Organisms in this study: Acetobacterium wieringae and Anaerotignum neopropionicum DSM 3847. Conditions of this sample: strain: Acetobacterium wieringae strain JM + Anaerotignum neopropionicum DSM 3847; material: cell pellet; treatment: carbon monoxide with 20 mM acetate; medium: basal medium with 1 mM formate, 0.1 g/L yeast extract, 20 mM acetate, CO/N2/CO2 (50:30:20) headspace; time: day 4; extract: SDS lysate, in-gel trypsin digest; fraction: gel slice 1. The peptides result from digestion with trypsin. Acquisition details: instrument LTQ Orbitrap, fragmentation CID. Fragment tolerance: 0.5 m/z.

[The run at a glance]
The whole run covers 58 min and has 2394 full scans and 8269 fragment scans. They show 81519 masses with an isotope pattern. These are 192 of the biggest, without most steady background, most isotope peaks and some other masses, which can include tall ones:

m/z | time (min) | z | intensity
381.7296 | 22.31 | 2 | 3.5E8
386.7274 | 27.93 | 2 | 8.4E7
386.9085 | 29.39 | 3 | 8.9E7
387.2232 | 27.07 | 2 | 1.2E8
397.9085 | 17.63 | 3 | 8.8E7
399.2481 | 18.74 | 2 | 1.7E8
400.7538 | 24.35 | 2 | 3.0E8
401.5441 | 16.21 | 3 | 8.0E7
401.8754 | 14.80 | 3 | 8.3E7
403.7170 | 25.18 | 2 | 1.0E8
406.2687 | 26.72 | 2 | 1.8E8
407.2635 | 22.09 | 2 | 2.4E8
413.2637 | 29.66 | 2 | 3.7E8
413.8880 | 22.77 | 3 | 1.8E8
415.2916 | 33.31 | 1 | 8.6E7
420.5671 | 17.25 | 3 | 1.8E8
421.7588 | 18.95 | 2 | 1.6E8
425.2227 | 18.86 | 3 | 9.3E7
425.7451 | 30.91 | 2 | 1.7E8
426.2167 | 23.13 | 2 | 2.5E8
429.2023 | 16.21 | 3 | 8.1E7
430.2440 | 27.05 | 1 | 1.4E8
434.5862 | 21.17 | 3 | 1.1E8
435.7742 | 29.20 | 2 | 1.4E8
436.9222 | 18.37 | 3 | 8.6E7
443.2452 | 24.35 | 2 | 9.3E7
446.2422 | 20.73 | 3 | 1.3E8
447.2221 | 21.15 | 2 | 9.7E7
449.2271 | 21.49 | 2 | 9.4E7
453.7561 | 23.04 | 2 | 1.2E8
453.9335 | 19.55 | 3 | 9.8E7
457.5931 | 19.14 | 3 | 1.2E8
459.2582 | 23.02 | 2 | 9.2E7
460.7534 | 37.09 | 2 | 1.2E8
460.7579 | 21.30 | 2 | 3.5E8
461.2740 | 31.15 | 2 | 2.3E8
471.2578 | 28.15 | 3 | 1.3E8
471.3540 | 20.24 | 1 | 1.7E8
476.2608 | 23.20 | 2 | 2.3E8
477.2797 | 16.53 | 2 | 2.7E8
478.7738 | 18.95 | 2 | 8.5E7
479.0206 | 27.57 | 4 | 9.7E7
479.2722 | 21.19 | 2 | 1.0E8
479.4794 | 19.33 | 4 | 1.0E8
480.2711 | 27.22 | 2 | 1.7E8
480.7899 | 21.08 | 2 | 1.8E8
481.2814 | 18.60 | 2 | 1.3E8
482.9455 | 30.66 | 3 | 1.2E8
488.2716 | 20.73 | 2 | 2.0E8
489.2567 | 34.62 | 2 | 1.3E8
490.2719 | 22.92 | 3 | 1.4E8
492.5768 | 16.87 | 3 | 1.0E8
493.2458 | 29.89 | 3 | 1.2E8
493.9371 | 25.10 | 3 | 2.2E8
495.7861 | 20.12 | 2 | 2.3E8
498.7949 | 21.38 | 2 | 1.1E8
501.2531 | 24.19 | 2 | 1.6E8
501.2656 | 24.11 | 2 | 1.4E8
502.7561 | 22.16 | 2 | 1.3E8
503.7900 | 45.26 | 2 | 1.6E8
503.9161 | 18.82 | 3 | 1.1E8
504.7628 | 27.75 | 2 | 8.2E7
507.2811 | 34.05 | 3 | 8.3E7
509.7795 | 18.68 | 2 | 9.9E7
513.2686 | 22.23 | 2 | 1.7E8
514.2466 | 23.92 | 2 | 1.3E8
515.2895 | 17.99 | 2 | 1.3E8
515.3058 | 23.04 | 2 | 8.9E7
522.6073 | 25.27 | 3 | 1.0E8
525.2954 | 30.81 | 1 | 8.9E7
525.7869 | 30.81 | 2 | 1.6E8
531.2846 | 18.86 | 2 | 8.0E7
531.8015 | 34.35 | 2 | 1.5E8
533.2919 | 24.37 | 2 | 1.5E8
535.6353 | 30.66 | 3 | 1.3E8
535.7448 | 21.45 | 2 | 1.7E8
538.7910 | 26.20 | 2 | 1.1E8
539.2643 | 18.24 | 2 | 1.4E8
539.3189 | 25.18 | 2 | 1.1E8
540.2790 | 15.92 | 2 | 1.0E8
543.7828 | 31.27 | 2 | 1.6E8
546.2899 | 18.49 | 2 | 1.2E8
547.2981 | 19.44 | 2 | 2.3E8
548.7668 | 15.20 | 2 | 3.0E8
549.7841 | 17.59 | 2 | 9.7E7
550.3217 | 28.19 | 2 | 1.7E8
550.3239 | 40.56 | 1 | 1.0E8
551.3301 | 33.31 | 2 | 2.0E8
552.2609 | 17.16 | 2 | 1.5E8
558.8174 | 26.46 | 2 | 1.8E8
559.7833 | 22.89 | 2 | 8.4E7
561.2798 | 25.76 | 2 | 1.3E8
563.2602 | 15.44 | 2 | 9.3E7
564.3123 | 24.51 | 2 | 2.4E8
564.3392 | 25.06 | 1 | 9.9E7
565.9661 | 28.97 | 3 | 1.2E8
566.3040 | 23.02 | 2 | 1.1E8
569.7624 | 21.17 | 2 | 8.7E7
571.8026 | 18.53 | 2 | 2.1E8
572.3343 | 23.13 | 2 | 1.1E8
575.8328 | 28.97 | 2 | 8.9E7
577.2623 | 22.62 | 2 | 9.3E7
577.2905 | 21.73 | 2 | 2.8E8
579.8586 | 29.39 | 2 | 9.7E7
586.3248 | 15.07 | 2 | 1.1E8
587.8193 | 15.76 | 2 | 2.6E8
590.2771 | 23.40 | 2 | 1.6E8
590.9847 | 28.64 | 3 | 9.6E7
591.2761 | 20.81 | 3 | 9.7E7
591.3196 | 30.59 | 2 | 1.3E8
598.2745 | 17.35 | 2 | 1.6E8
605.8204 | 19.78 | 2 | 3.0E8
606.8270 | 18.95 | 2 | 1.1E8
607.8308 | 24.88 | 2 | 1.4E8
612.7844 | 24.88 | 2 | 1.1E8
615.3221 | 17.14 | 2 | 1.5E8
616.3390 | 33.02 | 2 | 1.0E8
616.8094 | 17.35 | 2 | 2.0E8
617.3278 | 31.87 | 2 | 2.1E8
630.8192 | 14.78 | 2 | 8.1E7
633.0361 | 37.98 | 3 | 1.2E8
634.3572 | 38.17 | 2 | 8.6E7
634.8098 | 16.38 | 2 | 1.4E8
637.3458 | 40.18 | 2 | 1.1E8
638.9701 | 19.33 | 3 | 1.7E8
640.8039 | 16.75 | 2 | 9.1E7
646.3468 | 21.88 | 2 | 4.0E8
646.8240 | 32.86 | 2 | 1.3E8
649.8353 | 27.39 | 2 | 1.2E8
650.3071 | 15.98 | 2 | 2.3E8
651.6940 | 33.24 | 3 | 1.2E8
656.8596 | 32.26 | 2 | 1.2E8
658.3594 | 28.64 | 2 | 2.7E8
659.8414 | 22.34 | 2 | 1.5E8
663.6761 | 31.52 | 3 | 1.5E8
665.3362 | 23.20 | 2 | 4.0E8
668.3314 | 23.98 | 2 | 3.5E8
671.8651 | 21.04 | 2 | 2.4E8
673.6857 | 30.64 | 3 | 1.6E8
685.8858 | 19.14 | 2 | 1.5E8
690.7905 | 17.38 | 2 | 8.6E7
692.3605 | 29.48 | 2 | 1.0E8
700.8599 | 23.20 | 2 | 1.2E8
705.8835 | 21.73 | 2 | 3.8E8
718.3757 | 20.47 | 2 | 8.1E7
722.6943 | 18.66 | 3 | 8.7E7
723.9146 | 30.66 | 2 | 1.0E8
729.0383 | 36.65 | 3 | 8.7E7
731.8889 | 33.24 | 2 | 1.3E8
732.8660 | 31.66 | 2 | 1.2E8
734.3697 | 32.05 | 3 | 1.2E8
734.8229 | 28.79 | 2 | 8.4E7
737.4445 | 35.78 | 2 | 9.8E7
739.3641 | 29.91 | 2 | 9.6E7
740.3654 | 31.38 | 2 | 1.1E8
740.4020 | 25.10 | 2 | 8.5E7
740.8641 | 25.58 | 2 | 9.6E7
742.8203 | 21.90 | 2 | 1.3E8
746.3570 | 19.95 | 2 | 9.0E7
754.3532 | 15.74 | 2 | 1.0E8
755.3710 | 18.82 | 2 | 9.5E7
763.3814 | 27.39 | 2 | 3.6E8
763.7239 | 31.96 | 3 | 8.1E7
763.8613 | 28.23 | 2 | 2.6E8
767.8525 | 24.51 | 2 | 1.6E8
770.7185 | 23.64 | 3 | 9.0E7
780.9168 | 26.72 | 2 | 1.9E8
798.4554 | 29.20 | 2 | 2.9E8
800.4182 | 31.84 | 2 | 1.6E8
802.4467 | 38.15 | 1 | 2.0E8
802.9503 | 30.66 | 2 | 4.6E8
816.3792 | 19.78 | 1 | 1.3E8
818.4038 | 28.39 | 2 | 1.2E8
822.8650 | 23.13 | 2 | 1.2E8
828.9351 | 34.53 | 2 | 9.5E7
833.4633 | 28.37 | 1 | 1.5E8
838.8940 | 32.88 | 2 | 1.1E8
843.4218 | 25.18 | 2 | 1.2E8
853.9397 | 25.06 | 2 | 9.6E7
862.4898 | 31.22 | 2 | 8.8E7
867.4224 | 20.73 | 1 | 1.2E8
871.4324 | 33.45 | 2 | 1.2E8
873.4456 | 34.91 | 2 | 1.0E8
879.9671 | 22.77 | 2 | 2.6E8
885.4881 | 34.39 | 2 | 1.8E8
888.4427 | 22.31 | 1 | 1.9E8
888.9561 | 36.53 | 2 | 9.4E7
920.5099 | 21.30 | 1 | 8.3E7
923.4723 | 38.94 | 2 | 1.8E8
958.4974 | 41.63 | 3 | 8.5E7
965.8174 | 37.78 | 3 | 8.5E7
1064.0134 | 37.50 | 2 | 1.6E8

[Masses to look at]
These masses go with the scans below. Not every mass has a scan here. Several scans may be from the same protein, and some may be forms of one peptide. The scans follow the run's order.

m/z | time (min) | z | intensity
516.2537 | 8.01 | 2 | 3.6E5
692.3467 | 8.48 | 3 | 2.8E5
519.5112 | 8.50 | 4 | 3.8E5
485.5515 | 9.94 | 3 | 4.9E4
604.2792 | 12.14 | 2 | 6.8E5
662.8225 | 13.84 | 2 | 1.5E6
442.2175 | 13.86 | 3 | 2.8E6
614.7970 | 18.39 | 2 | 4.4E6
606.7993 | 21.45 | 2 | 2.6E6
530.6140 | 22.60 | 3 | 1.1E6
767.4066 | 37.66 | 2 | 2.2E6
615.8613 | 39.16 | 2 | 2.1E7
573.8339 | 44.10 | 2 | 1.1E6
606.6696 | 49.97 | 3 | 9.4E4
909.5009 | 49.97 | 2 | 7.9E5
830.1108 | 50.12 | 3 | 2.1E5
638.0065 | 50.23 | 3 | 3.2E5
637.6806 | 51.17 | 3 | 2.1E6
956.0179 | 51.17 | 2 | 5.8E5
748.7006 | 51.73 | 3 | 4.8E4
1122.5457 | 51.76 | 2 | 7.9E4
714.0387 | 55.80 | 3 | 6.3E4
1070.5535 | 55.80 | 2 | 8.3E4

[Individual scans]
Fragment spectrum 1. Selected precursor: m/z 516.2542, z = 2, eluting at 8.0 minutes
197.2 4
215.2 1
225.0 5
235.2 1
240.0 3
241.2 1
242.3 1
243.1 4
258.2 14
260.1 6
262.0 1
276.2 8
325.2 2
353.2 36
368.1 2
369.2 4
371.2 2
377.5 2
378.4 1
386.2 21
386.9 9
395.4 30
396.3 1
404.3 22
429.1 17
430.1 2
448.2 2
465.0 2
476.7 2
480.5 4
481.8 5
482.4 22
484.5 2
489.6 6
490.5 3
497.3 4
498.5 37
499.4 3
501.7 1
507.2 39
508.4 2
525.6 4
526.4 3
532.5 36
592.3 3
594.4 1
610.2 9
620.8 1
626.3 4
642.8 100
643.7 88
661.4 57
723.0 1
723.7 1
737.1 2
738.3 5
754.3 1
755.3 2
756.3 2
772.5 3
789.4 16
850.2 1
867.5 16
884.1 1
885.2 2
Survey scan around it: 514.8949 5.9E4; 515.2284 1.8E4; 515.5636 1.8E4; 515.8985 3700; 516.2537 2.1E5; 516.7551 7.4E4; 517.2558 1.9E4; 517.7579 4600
Proposed peptide: ELQEQQEK, probability 95%
Protein: Peptidase M16C associated (ACWI_35310, A0A1F2PDA1)
Ion assignments:
b2 243.1
y2-H2O 258.2
y2 276.2
b3-H2O 353.2
y3-H2O or y6-H2O^2+ 386.2
y6^2+ 395.4
y3 404.3
b4-H2O 482.4
parent-H2O^2+ 507.2
y4 532.5
b5-H2O 610.2
y5 661.4
y6 789.4
b7-H2O 867.5

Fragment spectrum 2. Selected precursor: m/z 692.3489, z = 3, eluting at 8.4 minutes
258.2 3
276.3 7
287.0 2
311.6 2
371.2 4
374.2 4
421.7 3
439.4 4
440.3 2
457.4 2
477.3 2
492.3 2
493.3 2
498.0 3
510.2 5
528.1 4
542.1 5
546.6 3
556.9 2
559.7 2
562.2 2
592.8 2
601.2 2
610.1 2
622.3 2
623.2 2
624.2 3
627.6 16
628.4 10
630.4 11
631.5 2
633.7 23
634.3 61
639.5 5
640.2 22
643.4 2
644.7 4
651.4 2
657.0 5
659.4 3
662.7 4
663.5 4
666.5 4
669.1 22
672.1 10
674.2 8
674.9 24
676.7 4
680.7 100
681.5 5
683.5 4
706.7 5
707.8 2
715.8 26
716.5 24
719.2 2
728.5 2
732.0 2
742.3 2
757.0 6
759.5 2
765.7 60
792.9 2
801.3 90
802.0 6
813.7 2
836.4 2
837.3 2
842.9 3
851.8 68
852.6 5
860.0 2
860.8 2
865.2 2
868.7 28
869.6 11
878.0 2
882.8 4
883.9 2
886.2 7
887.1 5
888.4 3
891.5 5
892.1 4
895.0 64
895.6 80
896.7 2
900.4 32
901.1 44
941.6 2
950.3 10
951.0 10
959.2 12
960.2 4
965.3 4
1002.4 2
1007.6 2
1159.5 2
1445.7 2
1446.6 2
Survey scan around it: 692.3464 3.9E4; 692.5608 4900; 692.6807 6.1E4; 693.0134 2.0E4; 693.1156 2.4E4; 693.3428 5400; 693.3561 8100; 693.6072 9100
Proposed peptide: ASQSTAVANQTKEEPKEEK, probability 99%
Protein: Methionine--tRNA ligase (metG, A0A136WIV1, Anaerotignum neopropionicum)
Ion assignments:
y2 276.3
b3 287.0
b4 374.2
y5 630.4
y5 isotope 631.5
y18^3+ 669.1
y11^2+ 680.7
y12^2+ 715.8
y13^2+ 765.7
y14^2+ 801.3
y15^2+ 851.8
y7 888.4
y16^2+ 895.0
b17^2+ 900.4
y17-H2O^2+ 950.3
y17^2+ 959.2
b14 1445.7
b14 isotope 1446.6

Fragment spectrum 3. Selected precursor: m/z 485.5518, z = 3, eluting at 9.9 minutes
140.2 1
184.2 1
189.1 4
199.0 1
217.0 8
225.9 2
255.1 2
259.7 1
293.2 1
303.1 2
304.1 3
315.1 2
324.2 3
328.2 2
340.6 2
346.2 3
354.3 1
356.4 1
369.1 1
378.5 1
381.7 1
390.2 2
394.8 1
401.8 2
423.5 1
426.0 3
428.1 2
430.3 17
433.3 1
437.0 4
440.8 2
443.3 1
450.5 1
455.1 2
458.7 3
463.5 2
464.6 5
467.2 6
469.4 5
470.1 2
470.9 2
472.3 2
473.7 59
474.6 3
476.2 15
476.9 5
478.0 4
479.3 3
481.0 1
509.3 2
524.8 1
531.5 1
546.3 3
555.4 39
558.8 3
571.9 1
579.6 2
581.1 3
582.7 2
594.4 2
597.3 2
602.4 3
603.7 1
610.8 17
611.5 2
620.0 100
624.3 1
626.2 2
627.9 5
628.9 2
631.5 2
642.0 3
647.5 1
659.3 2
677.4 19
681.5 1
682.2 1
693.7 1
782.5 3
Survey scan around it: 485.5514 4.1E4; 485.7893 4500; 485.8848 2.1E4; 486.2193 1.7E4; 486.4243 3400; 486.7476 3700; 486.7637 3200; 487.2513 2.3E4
Proposed peptide: TDEYSPDENTKR, probability 99%
Protein: Phosphoenolpyruvate carboxykinase (LNN31_07570, A0ABY6HIA1)
Ion assignments:
a2 189.1
b2 217.0
b3 346.2
y7^2+ 430.3
b8^2+ 469.4
y8^2+ 473.7
y9^2+ 555.4
y10-H2O^2+ 610.8
y10^2+ 620.0
y11^2+ 677.4

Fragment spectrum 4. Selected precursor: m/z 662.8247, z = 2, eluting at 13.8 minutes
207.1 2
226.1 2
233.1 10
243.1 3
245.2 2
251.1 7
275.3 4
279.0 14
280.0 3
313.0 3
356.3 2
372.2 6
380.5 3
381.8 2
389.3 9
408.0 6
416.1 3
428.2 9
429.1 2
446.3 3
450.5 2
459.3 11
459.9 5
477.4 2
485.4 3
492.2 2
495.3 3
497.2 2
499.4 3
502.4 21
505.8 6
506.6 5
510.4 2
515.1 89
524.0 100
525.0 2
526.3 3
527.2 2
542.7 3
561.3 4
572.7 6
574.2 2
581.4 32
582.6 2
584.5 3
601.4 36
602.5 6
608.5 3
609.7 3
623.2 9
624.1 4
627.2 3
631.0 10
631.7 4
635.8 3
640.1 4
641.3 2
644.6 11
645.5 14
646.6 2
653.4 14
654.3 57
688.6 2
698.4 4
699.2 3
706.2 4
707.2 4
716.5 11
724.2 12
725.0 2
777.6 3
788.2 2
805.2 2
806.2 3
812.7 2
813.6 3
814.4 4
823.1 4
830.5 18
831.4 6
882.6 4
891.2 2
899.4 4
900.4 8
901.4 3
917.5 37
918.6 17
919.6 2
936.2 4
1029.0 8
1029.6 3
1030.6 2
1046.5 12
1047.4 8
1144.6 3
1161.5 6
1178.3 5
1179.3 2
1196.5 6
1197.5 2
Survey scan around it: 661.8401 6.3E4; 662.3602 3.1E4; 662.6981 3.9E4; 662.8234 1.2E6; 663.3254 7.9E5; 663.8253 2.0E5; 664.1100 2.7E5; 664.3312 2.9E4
Proposed peptide: YDESNDVLNKK, probability 99%
Protein: DUF362 domain-containing protein (FXB42_16170, A0A5D0WH40)
Ion assignments:
a2 251.1
y2 275.3
b2 279.0
y3-NH3 372.2
y3 389.3
y8^2+ 459.3
b4 495.3
y4 502.4
y9^2+ 524.0
y10^2+ 581.4
y5 601.4
y5 isotope 602.5
y6-H2O 698.4
b6-H2O 706.2
y6 716.5
b6 724.2
b7-H2O 805.2
b7-NH3 806.2
y7 830.5
y7 isotope 831.4
y8-NH3 900.4
y8-NH3 isotope 901.4
y8 917.5
y8 isotope 918.6
y9 1046.5
y9 isotope 1047.4
y10-NH3 1144.6

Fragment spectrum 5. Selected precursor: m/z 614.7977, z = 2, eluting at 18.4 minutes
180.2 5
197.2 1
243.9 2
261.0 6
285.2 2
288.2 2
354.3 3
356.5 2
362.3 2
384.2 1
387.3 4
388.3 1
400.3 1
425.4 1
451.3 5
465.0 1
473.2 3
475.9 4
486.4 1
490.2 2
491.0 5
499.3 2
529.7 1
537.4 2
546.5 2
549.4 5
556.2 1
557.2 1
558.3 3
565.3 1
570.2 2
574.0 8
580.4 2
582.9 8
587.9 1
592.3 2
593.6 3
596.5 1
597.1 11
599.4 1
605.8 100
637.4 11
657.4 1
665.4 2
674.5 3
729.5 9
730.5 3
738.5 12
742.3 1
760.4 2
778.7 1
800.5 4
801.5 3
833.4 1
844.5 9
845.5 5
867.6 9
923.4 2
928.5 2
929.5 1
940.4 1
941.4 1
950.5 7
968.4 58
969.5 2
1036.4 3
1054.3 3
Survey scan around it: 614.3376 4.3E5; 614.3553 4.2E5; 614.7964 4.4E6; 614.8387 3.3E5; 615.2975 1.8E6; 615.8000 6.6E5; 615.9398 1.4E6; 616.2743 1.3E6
Proposed peptide: IM[+15.9949]TETGEYIR, probability 50%; LM[+15.9949]TETGEYIR, probability 50%
Protein: Polyphosphate kinase (ppk, A0ABY6HAI6)
Ion assignments (best match):
b2 261.0
y2 288.2
b3 362.3
y3 451.3
b4-H2O 473.2
y9^2+ 558.3
parent-H2O^2+ 605.8
y5 637.4
y6 738.5
y7 867.6
b8-H2O 923.4
y8-H2O 950.5
y8 968.4
y8 isotope 969.5
b9-H2O 1036.4

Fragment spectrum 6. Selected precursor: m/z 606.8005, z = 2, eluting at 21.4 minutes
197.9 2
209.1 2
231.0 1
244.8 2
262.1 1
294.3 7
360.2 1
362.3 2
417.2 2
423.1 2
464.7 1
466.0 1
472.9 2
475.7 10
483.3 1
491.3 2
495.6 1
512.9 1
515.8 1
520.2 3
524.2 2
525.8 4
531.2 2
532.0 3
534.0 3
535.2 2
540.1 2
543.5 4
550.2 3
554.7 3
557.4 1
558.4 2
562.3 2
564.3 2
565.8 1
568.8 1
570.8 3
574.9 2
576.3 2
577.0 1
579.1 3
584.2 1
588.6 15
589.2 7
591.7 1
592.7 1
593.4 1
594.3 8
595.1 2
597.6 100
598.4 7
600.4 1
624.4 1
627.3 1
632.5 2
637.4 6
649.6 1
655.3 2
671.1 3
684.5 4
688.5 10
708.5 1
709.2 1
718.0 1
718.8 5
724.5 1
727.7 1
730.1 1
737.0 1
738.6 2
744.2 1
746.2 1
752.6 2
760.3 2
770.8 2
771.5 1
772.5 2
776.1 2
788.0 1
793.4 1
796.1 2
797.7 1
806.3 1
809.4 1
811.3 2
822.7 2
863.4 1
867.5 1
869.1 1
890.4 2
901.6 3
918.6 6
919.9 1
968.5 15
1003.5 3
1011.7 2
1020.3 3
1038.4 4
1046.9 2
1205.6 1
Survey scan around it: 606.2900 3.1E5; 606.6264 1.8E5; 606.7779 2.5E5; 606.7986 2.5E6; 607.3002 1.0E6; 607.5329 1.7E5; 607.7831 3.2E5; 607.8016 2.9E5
Proposed peptide: IMTETGEYIR, probability 45%; LMTETGEYIR, probability 45%
Protein: Polyphosphate kinase (ppk, A0ABY6HAI6)
Ion assignments (best match):
y8-H2O^2+ or b4 475.7
y4-H2O 562.3
b5 576.3
parent-H2O^2+ 597.6
y5 637.4
y6 738.6
y8 968.5
b9 1038.4

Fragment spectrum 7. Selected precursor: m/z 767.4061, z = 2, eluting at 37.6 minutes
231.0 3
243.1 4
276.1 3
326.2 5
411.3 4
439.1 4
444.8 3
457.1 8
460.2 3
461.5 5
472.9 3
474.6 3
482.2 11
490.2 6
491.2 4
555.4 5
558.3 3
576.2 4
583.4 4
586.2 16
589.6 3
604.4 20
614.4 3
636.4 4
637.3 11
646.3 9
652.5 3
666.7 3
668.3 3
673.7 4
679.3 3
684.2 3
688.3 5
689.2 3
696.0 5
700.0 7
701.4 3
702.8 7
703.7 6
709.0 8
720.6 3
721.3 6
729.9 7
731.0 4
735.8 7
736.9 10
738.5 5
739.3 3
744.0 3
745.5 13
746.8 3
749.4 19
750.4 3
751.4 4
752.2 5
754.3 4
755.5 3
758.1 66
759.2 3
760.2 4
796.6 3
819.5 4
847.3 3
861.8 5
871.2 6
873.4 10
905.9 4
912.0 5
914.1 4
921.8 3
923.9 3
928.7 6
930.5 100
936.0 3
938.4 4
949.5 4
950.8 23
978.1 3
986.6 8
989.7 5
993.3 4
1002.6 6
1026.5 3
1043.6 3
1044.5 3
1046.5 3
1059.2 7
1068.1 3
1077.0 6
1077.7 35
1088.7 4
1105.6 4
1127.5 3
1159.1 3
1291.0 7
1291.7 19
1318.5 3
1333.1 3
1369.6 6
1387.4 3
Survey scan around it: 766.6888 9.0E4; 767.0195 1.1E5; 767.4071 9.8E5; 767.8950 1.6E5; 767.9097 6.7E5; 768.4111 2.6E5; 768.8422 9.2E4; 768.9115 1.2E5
Proposed peptide: IETLFPVEEESLK, probability 55%; anything else, probability 45%
Protein: Polyphosphate kinase (ppk, A0ABY6HAI6), if the peptide is right
Ion assignments:
b3-H2O 326.2
b5 604.4
y11-H2O^2+ 637.3
y11^2+ 646.3
b6 701.4
parent-H2O^2+ 758.1
y8 930.5
y9 1077.7
y11 1291.7

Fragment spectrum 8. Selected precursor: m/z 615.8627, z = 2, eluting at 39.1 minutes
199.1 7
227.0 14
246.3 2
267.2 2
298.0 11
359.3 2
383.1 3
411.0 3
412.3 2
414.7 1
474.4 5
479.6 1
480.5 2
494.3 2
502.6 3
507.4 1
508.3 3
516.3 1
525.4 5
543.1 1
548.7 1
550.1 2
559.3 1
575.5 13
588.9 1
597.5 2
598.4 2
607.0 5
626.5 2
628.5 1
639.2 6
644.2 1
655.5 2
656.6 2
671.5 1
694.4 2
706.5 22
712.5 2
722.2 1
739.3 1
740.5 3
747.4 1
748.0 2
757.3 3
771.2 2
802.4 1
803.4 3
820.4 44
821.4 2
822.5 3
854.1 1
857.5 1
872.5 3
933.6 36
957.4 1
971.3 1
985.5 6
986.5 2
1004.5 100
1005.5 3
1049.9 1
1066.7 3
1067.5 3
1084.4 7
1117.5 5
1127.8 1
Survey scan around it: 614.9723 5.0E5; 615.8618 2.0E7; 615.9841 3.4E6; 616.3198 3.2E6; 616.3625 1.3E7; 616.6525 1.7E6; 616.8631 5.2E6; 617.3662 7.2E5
Proposed peptide: none found

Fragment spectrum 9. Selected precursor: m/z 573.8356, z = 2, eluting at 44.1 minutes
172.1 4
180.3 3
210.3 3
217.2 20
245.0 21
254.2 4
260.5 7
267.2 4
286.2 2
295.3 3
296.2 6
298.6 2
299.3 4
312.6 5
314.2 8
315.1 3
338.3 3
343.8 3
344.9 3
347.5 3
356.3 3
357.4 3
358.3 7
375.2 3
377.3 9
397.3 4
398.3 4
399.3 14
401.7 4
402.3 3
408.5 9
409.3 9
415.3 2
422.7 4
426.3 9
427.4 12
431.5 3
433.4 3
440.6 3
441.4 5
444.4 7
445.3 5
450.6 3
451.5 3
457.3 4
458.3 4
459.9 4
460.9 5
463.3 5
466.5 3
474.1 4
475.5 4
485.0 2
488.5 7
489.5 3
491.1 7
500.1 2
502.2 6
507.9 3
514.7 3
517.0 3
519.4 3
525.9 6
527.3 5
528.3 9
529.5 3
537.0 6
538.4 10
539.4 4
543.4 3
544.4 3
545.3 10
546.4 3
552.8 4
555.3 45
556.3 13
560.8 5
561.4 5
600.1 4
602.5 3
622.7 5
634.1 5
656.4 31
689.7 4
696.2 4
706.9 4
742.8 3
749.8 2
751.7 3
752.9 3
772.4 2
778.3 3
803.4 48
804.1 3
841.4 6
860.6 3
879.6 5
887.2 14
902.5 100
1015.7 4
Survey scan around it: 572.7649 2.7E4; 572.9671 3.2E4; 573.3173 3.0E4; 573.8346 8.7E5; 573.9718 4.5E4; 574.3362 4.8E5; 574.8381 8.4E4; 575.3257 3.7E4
Proposed peptide: MIVFPAIDLK, probability 99%
Protein: 1-(5-phosphoribosyl)-5-[(5-phosphoribosylamino)methylideneamino] imidazole-4-carboxamide isomerase (hisA, A0A5D0WX05)
Ion assignments:
a2 217.2
b2 245.0
y3 375.2
a4 463.3
y6 656.4
b7 772.4
y7 803.4
b8 887.2
y8 902.5

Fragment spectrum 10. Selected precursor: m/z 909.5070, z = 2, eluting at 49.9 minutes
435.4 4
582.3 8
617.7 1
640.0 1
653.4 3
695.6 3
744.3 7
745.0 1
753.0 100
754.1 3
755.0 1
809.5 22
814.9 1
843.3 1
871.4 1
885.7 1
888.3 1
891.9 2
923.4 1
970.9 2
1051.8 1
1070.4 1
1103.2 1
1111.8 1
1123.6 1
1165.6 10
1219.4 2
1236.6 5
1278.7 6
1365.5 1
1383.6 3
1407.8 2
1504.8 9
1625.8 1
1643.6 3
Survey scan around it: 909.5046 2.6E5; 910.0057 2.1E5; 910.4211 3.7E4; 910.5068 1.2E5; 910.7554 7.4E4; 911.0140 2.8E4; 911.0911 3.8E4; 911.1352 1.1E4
Proposed peptide: SIIPELNQNNIFFLR, probability 90%
Protein: Polyphosphate kinase (ppk, A0ABY6HAI6)
Ion assignments:
y3 435.4
y4 582.3
b6 653.4
y5 695.6
y12^2+ 753.0
y6 809.5
b10 1123.6
y9 1165.6
b11 1236.6
y10 1278.7
b12 1383.6
y12 1504.8

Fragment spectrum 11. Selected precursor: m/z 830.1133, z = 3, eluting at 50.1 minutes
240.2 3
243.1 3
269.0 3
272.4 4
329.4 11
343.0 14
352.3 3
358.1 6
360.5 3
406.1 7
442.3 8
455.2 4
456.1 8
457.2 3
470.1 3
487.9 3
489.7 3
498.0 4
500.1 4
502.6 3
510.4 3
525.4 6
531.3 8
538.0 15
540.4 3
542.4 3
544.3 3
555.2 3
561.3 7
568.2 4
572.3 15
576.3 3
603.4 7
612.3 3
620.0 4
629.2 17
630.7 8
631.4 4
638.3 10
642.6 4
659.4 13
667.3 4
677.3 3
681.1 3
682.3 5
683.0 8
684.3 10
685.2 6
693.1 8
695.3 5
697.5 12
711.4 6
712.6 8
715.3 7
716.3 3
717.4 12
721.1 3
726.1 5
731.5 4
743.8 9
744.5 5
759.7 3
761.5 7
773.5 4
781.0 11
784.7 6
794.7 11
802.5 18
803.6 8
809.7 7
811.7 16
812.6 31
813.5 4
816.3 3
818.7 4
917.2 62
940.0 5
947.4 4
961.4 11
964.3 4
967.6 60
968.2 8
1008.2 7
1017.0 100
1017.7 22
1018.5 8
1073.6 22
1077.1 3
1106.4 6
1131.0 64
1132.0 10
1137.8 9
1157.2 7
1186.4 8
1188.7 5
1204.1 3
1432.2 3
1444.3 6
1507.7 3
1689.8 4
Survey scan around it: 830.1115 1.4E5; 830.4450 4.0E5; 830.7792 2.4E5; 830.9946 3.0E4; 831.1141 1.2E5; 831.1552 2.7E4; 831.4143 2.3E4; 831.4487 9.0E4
Proposed peptide: INDIVTPADAYLEELKTELNVK, probability 90%
Protein: Peptidylprolyl isomerase (FXB42_11515, A0A5D0WJC3)
Ion assignments:
b3 343.0
b5 555.2
b6-H2O 638.3
y16^2+ 917.2
y17^2+ 967.6
y18^2+ 1017.0
y9 or y19^2+ 1073.6
y20^2+ 1131.0

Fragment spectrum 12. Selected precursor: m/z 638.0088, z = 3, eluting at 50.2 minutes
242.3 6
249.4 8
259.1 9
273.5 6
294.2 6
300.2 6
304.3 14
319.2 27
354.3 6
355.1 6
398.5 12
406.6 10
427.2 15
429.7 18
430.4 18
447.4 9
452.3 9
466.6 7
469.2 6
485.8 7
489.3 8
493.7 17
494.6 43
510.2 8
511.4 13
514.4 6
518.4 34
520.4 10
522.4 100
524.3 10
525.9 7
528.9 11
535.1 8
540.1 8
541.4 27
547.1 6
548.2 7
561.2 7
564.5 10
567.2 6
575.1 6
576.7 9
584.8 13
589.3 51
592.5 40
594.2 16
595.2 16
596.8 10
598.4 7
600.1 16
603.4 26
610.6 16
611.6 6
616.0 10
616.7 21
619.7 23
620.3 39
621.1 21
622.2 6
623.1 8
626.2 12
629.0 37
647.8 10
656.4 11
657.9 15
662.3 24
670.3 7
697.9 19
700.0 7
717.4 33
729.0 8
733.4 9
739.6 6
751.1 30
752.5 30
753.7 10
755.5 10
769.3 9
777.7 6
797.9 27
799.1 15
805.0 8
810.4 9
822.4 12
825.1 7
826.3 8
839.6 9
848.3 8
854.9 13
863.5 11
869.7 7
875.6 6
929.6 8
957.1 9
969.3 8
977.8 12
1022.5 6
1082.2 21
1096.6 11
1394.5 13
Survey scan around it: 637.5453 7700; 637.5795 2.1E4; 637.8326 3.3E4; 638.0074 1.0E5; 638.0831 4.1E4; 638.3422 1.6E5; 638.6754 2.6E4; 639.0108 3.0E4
Proposed peptide: VSGDSPIIEALIQAAQN[+0.9840]GK, probability 95%
Protein: Polyphosphate kinase (ppk, A0ABY6HAI6)
Ion assignments:
y3 319.2
y4 447.4
y5 518.4
y6 589.3
b12^2+ 598.4
y12^2+ 629.0
b7 656.4
b13^2+ 662.3
b14^2+ 697.9
y7 717.4
b15^2+ 733.4
b8 769.3
y15^2+ 777.7
y17^2+ 863.5

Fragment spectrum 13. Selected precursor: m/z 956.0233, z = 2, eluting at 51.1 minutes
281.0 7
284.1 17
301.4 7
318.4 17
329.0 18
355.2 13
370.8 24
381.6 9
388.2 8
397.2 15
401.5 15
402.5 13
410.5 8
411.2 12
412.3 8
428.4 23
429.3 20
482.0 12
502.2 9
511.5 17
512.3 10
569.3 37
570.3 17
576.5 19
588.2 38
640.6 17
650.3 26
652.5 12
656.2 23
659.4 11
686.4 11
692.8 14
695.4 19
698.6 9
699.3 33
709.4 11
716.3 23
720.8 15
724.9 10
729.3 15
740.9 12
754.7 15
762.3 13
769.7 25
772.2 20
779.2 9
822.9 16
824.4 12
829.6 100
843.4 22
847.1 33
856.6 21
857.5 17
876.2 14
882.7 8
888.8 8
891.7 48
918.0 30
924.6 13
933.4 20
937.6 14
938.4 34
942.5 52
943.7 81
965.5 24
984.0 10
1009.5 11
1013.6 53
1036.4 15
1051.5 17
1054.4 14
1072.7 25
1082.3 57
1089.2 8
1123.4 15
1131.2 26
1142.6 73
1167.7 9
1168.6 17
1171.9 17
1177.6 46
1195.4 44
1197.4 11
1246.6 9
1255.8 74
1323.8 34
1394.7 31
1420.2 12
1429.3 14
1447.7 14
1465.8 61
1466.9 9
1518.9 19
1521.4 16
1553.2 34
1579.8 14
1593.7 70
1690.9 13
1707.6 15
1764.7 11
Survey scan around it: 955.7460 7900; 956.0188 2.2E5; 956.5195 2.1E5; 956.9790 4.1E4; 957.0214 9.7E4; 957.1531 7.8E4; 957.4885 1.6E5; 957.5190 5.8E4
Proposed peptide: VSGDSPIIEALIQAAQNGK, probability 90%
Protein: Polyphosphate kinase (ppk, A0ABY6HAI6)
Ion assignments:
y3-NH3 301.4
y3 318.4
y6 588.2
b7 656.2
y7 716.3
y8 829.6
y9 942.5
y10 1013.6
y11 1142.6
b12-H2O 1177.6
y12 1255.8
b13 1323.8
b14 1394.7
b15-H2O or y14-H2O 1447.7
y14 1465.8
y14 isotope 1466.9
y15 1553.2
b16 1593.7
b17-NH3 1690.9
b18 1764.7

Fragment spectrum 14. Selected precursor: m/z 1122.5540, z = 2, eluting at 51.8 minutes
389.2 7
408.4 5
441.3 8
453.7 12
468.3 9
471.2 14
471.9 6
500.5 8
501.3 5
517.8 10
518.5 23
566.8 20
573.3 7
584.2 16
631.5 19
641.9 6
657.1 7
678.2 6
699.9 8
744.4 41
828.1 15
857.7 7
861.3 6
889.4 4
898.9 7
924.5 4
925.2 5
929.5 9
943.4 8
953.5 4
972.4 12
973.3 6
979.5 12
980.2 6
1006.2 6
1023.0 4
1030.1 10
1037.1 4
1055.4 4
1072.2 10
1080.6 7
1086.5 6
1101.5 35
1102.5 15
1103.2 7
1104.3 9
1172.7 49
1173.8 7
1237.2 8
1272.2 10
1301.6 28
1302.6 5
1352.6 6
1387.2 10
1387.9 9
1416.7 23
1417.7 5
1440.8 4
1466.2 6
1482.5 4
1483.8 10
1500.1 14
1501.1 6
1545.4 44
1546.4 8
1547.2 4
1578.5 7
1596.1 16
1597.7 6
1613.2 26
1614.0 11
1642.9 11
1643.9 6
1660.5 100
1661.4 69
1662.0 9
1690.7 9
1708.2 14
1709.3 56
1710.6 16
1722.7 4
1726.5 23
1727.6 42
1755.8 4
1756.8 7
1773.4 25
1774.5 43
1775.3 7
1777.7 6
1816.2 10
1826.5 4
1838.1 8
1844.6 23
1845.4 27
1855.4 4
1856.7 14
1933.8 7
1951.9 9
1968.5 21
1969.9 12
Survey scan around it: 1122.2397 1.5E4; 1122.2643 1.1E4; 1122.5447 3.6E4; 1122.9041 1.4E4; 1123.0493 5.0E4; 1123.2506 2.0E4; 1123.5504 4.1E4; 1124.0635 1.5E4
Proposed peptide: NGDLAIDEDEAEDLLIEIEK, probability 90%
Protein: Polyphosphate kinase (ppk, A0ABY6HAI6)
Ion assignments:
y3 389.2
b5 471.2
b6 584.2
y5 631.5
y6 744.4
b8 828.1
b9-H2O 925.2
b9 943.4
y8 972.4
y8 isotope 973.3
y17^2+ 979.5
y18^2+ 1037.1
b10-NH3 1055.4
b10 1072.2
y9 1101.5
y9 isotope 1102.5
y10 1172.7
y10 isotope 1173.8
b12 1272.2
y11 1301.6
y11 isotope 1302.6
y12 1416.7
y12 isotope 1417.7
b14-H2O 1482.5
y13 1545.4
y13 isotope 1546.4
y14 1660.5
y14 isotope 1661.4
b16 1726.5
y15-H2O 1755.8
y15-NH3 1756.8
y16 1844.6
b18-NH3 1951.9

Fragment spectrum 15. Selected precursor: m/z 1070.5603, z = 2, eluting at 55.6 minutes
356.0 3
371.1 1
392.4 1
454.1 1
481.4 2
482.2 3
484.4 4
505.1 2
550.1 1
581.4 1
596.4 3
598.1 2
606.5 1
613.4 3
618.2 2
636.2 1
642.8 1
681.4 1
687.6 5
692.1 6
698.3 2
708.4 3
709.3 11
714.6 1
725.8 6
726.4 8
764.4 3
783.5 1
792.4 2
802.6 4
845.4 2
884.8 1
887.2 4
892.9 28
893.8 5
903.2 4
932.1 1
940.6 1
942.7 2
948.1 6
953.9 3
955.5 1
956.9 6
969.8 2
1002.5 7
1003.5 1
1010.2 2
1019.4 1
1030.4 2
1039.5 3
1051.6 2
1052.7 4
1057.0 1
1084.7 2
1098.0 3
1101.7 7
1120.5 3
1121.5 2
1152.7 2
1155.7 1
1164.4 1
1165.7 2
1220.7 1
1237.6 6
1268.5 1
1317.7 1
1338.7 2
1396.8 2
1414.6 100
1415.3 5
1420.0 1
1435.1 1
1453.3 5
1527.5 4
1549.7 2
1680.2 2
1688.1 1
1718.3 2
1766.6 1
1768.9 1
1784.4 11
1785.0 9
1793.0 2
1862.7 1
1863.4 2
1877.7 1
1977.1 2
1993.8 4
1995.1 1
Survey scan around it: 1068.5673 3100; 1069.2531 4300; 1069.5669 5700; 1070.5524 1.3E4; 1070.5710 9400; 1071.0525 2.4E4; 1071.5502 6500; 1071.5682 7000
Proposed peptide: LNQPC[+57.0215]IPSEVVTDIENALK, probability 90%
Protein: Multifunctional fusion protein (carB, A0A136WI45, Anaerotignum neopropionicum)
Ion assignments:
b3 356.0
b5-NH3 596.4
b5 613.4
y6 687.6
b6-H2O 708.4
b6-NH3 709.3
b6 726.4
y14^2+ 764.4
y7 802.6
y16^2+ 892.9
y17-H2O^2+ 948.1
y17^2+ 956.9
y9 1002.5
y9 isotope 1003.5
b9 1039.5
y10 1101.7
b10-H2O 1120.5
b11 1237.6
b12 1338.7
y13-H2O 1396.8
y13 1414.6
y16 1785.0
b16-NH3 1793.0
b18-NH3 1977.1
b18 1993.8

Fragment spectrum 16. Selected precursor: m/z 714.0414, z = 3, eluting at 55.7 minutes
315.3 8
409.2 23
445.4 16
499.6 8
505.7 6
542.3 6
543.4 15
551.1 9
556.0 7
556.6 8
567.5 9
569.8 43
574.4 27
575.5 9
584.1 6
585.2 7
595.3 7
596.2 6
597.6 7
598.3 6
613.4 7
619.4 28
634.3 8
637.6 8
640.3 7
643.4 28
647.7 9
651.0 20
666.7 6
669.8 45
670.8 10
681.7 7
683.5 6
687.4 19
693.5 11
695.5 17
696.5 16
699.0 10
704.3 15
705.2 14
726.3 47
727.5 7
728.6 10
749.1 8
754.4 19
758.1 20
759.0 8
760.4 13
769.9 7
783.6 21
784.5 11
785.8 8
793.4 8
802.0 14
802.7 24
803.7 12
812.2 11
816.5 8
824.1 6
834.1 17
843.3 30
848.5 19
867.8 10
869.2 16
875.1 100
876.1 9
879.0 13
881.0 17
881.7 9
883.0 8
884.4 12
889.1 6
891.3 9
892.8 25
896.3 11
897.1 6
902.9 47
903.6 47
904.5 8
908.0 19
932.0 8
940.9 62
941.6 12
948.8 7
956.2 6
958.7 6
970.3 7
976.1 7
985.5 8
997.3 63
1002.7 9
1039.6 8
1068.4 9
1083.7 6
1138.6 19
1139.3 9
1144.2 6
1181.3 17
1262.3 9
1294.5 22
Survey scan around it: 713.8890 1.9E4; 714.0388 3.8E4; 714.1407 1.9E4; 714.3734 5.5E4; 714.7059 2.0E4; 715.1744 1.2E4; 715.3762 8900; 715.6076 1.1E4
The same neutral mass as scan 15, at another charge and at about the same time. Shared peaks include scan 15's b5, b6, b9, y6 and y9.
Proposed peptide: LNQPC[+57.0215]IPSEVVTDIENALK, probability 99%
Protein: Multifunctional fusion protein (carB, A0A136WI45, Anaerotignum neopropionicum)
Ion assignments:
y4 445.4
b10^2+ 569.8
y5 574.4
y5 isotope 575.5
b5-H2O 595.3
b5 613.4
b11^2+ 619.4
b12^2+ 669.8
y6 687.4
b6 726.3
b15^2+ 848.5
y8 903.6
y8 isotope 904.5
b17^2+ 940.9
b18^2+ 997.3
y9 1002.7
b9 1039.6
y10-H2O 1083.7
b10 1138.6

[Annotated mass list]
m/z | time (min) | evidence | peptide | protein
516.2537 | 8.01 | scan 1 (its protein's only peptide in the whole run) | ELQEQQEK | Peptidase M16C associated (A0A1F2PDA1) (rests on one peptide)
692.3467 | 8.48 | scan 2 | ASQSTAVANQTKEEPKEEK | metG
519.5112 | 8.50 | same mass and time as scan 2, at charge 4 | ASQSTAVANQTKEEPKEEK | metG
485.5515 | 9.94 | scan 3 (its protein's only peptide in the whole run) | TDEYSPDENTKR | Phosphoenolpyruvate carboxykinase (A0ABY6HIA1) (rests on one peptide)
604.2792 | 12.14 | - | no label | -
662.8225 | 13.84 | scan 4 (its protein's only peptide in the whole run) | YDESNDVLNKK | DUF362 domain-containing protein (A0A5D0WH40) (rests on one peptide)
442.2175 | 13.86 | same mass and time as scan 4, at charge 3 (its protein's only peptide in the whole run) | YDESNDVLNKK | DUF362 domain-containing protein (A0A5D0WH40) (rests on one peptide)
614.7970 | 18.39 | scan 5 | IM[+15.9949]TETGEYIR (I or L uncertain) | ppk
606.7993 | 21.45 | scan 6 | IMTETGEYIR (I or L uncertain) | ppk
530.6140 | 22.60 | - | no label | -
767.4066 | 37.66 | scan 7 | IETLFPVEEESLK (uncertain) | ppk, if the peptide is right
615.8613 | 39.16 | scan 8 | no label | -
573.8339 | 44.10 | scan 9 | MIVFPAIDLK | hisA
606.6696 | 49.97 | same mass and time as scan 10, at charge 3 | SIIPELNQNNIFFLR | ppk
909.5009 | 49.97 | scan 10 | SIIPELNQNNIFFLR | ppk
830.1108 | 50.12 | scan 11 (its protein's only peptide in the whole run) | INDIVTPADAYLEELKTELNVK | Peptidylprolyl isomerase (A0A5D0WJC3) (rests on one peptide)
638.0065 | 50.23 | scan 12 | VSGDSPIIEALIQAAQN[+0.9840]GK | ppk
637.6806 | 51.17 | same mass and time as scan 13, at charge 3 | VSGDSPIIEALIQAAQNGK | ppk
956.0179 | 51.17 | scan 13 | VSGDSPIIEALIQAAQNGK | ppk
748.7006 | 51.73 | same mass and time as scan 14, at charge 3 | NGDLAIDEDEAEDLLIEIEK | ppk
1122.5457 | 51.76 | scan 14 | NGDLAIDEDEAEDLLIEIEK | ppk
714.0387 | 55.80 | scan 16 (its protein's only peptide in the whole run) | LNQPC[+57.0215]IPSEVVTDIENALK | carB (rests on one peptide)
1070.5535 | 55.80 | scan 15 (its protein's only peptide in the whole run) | LNQPC[+57.0215]IPSEVVTDIENALK | carB (rests on one peptide)

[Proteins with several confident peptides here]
- Scans 5, 6, 10, 12, 13 and 14: 4 peptides of Polyphosphate kinase (ppk, A0ABY6HAI6). These scans cover residues 99-113, 233-252, 377-395 and 654-663 of its 702 residues. Scan 7 may belong here too.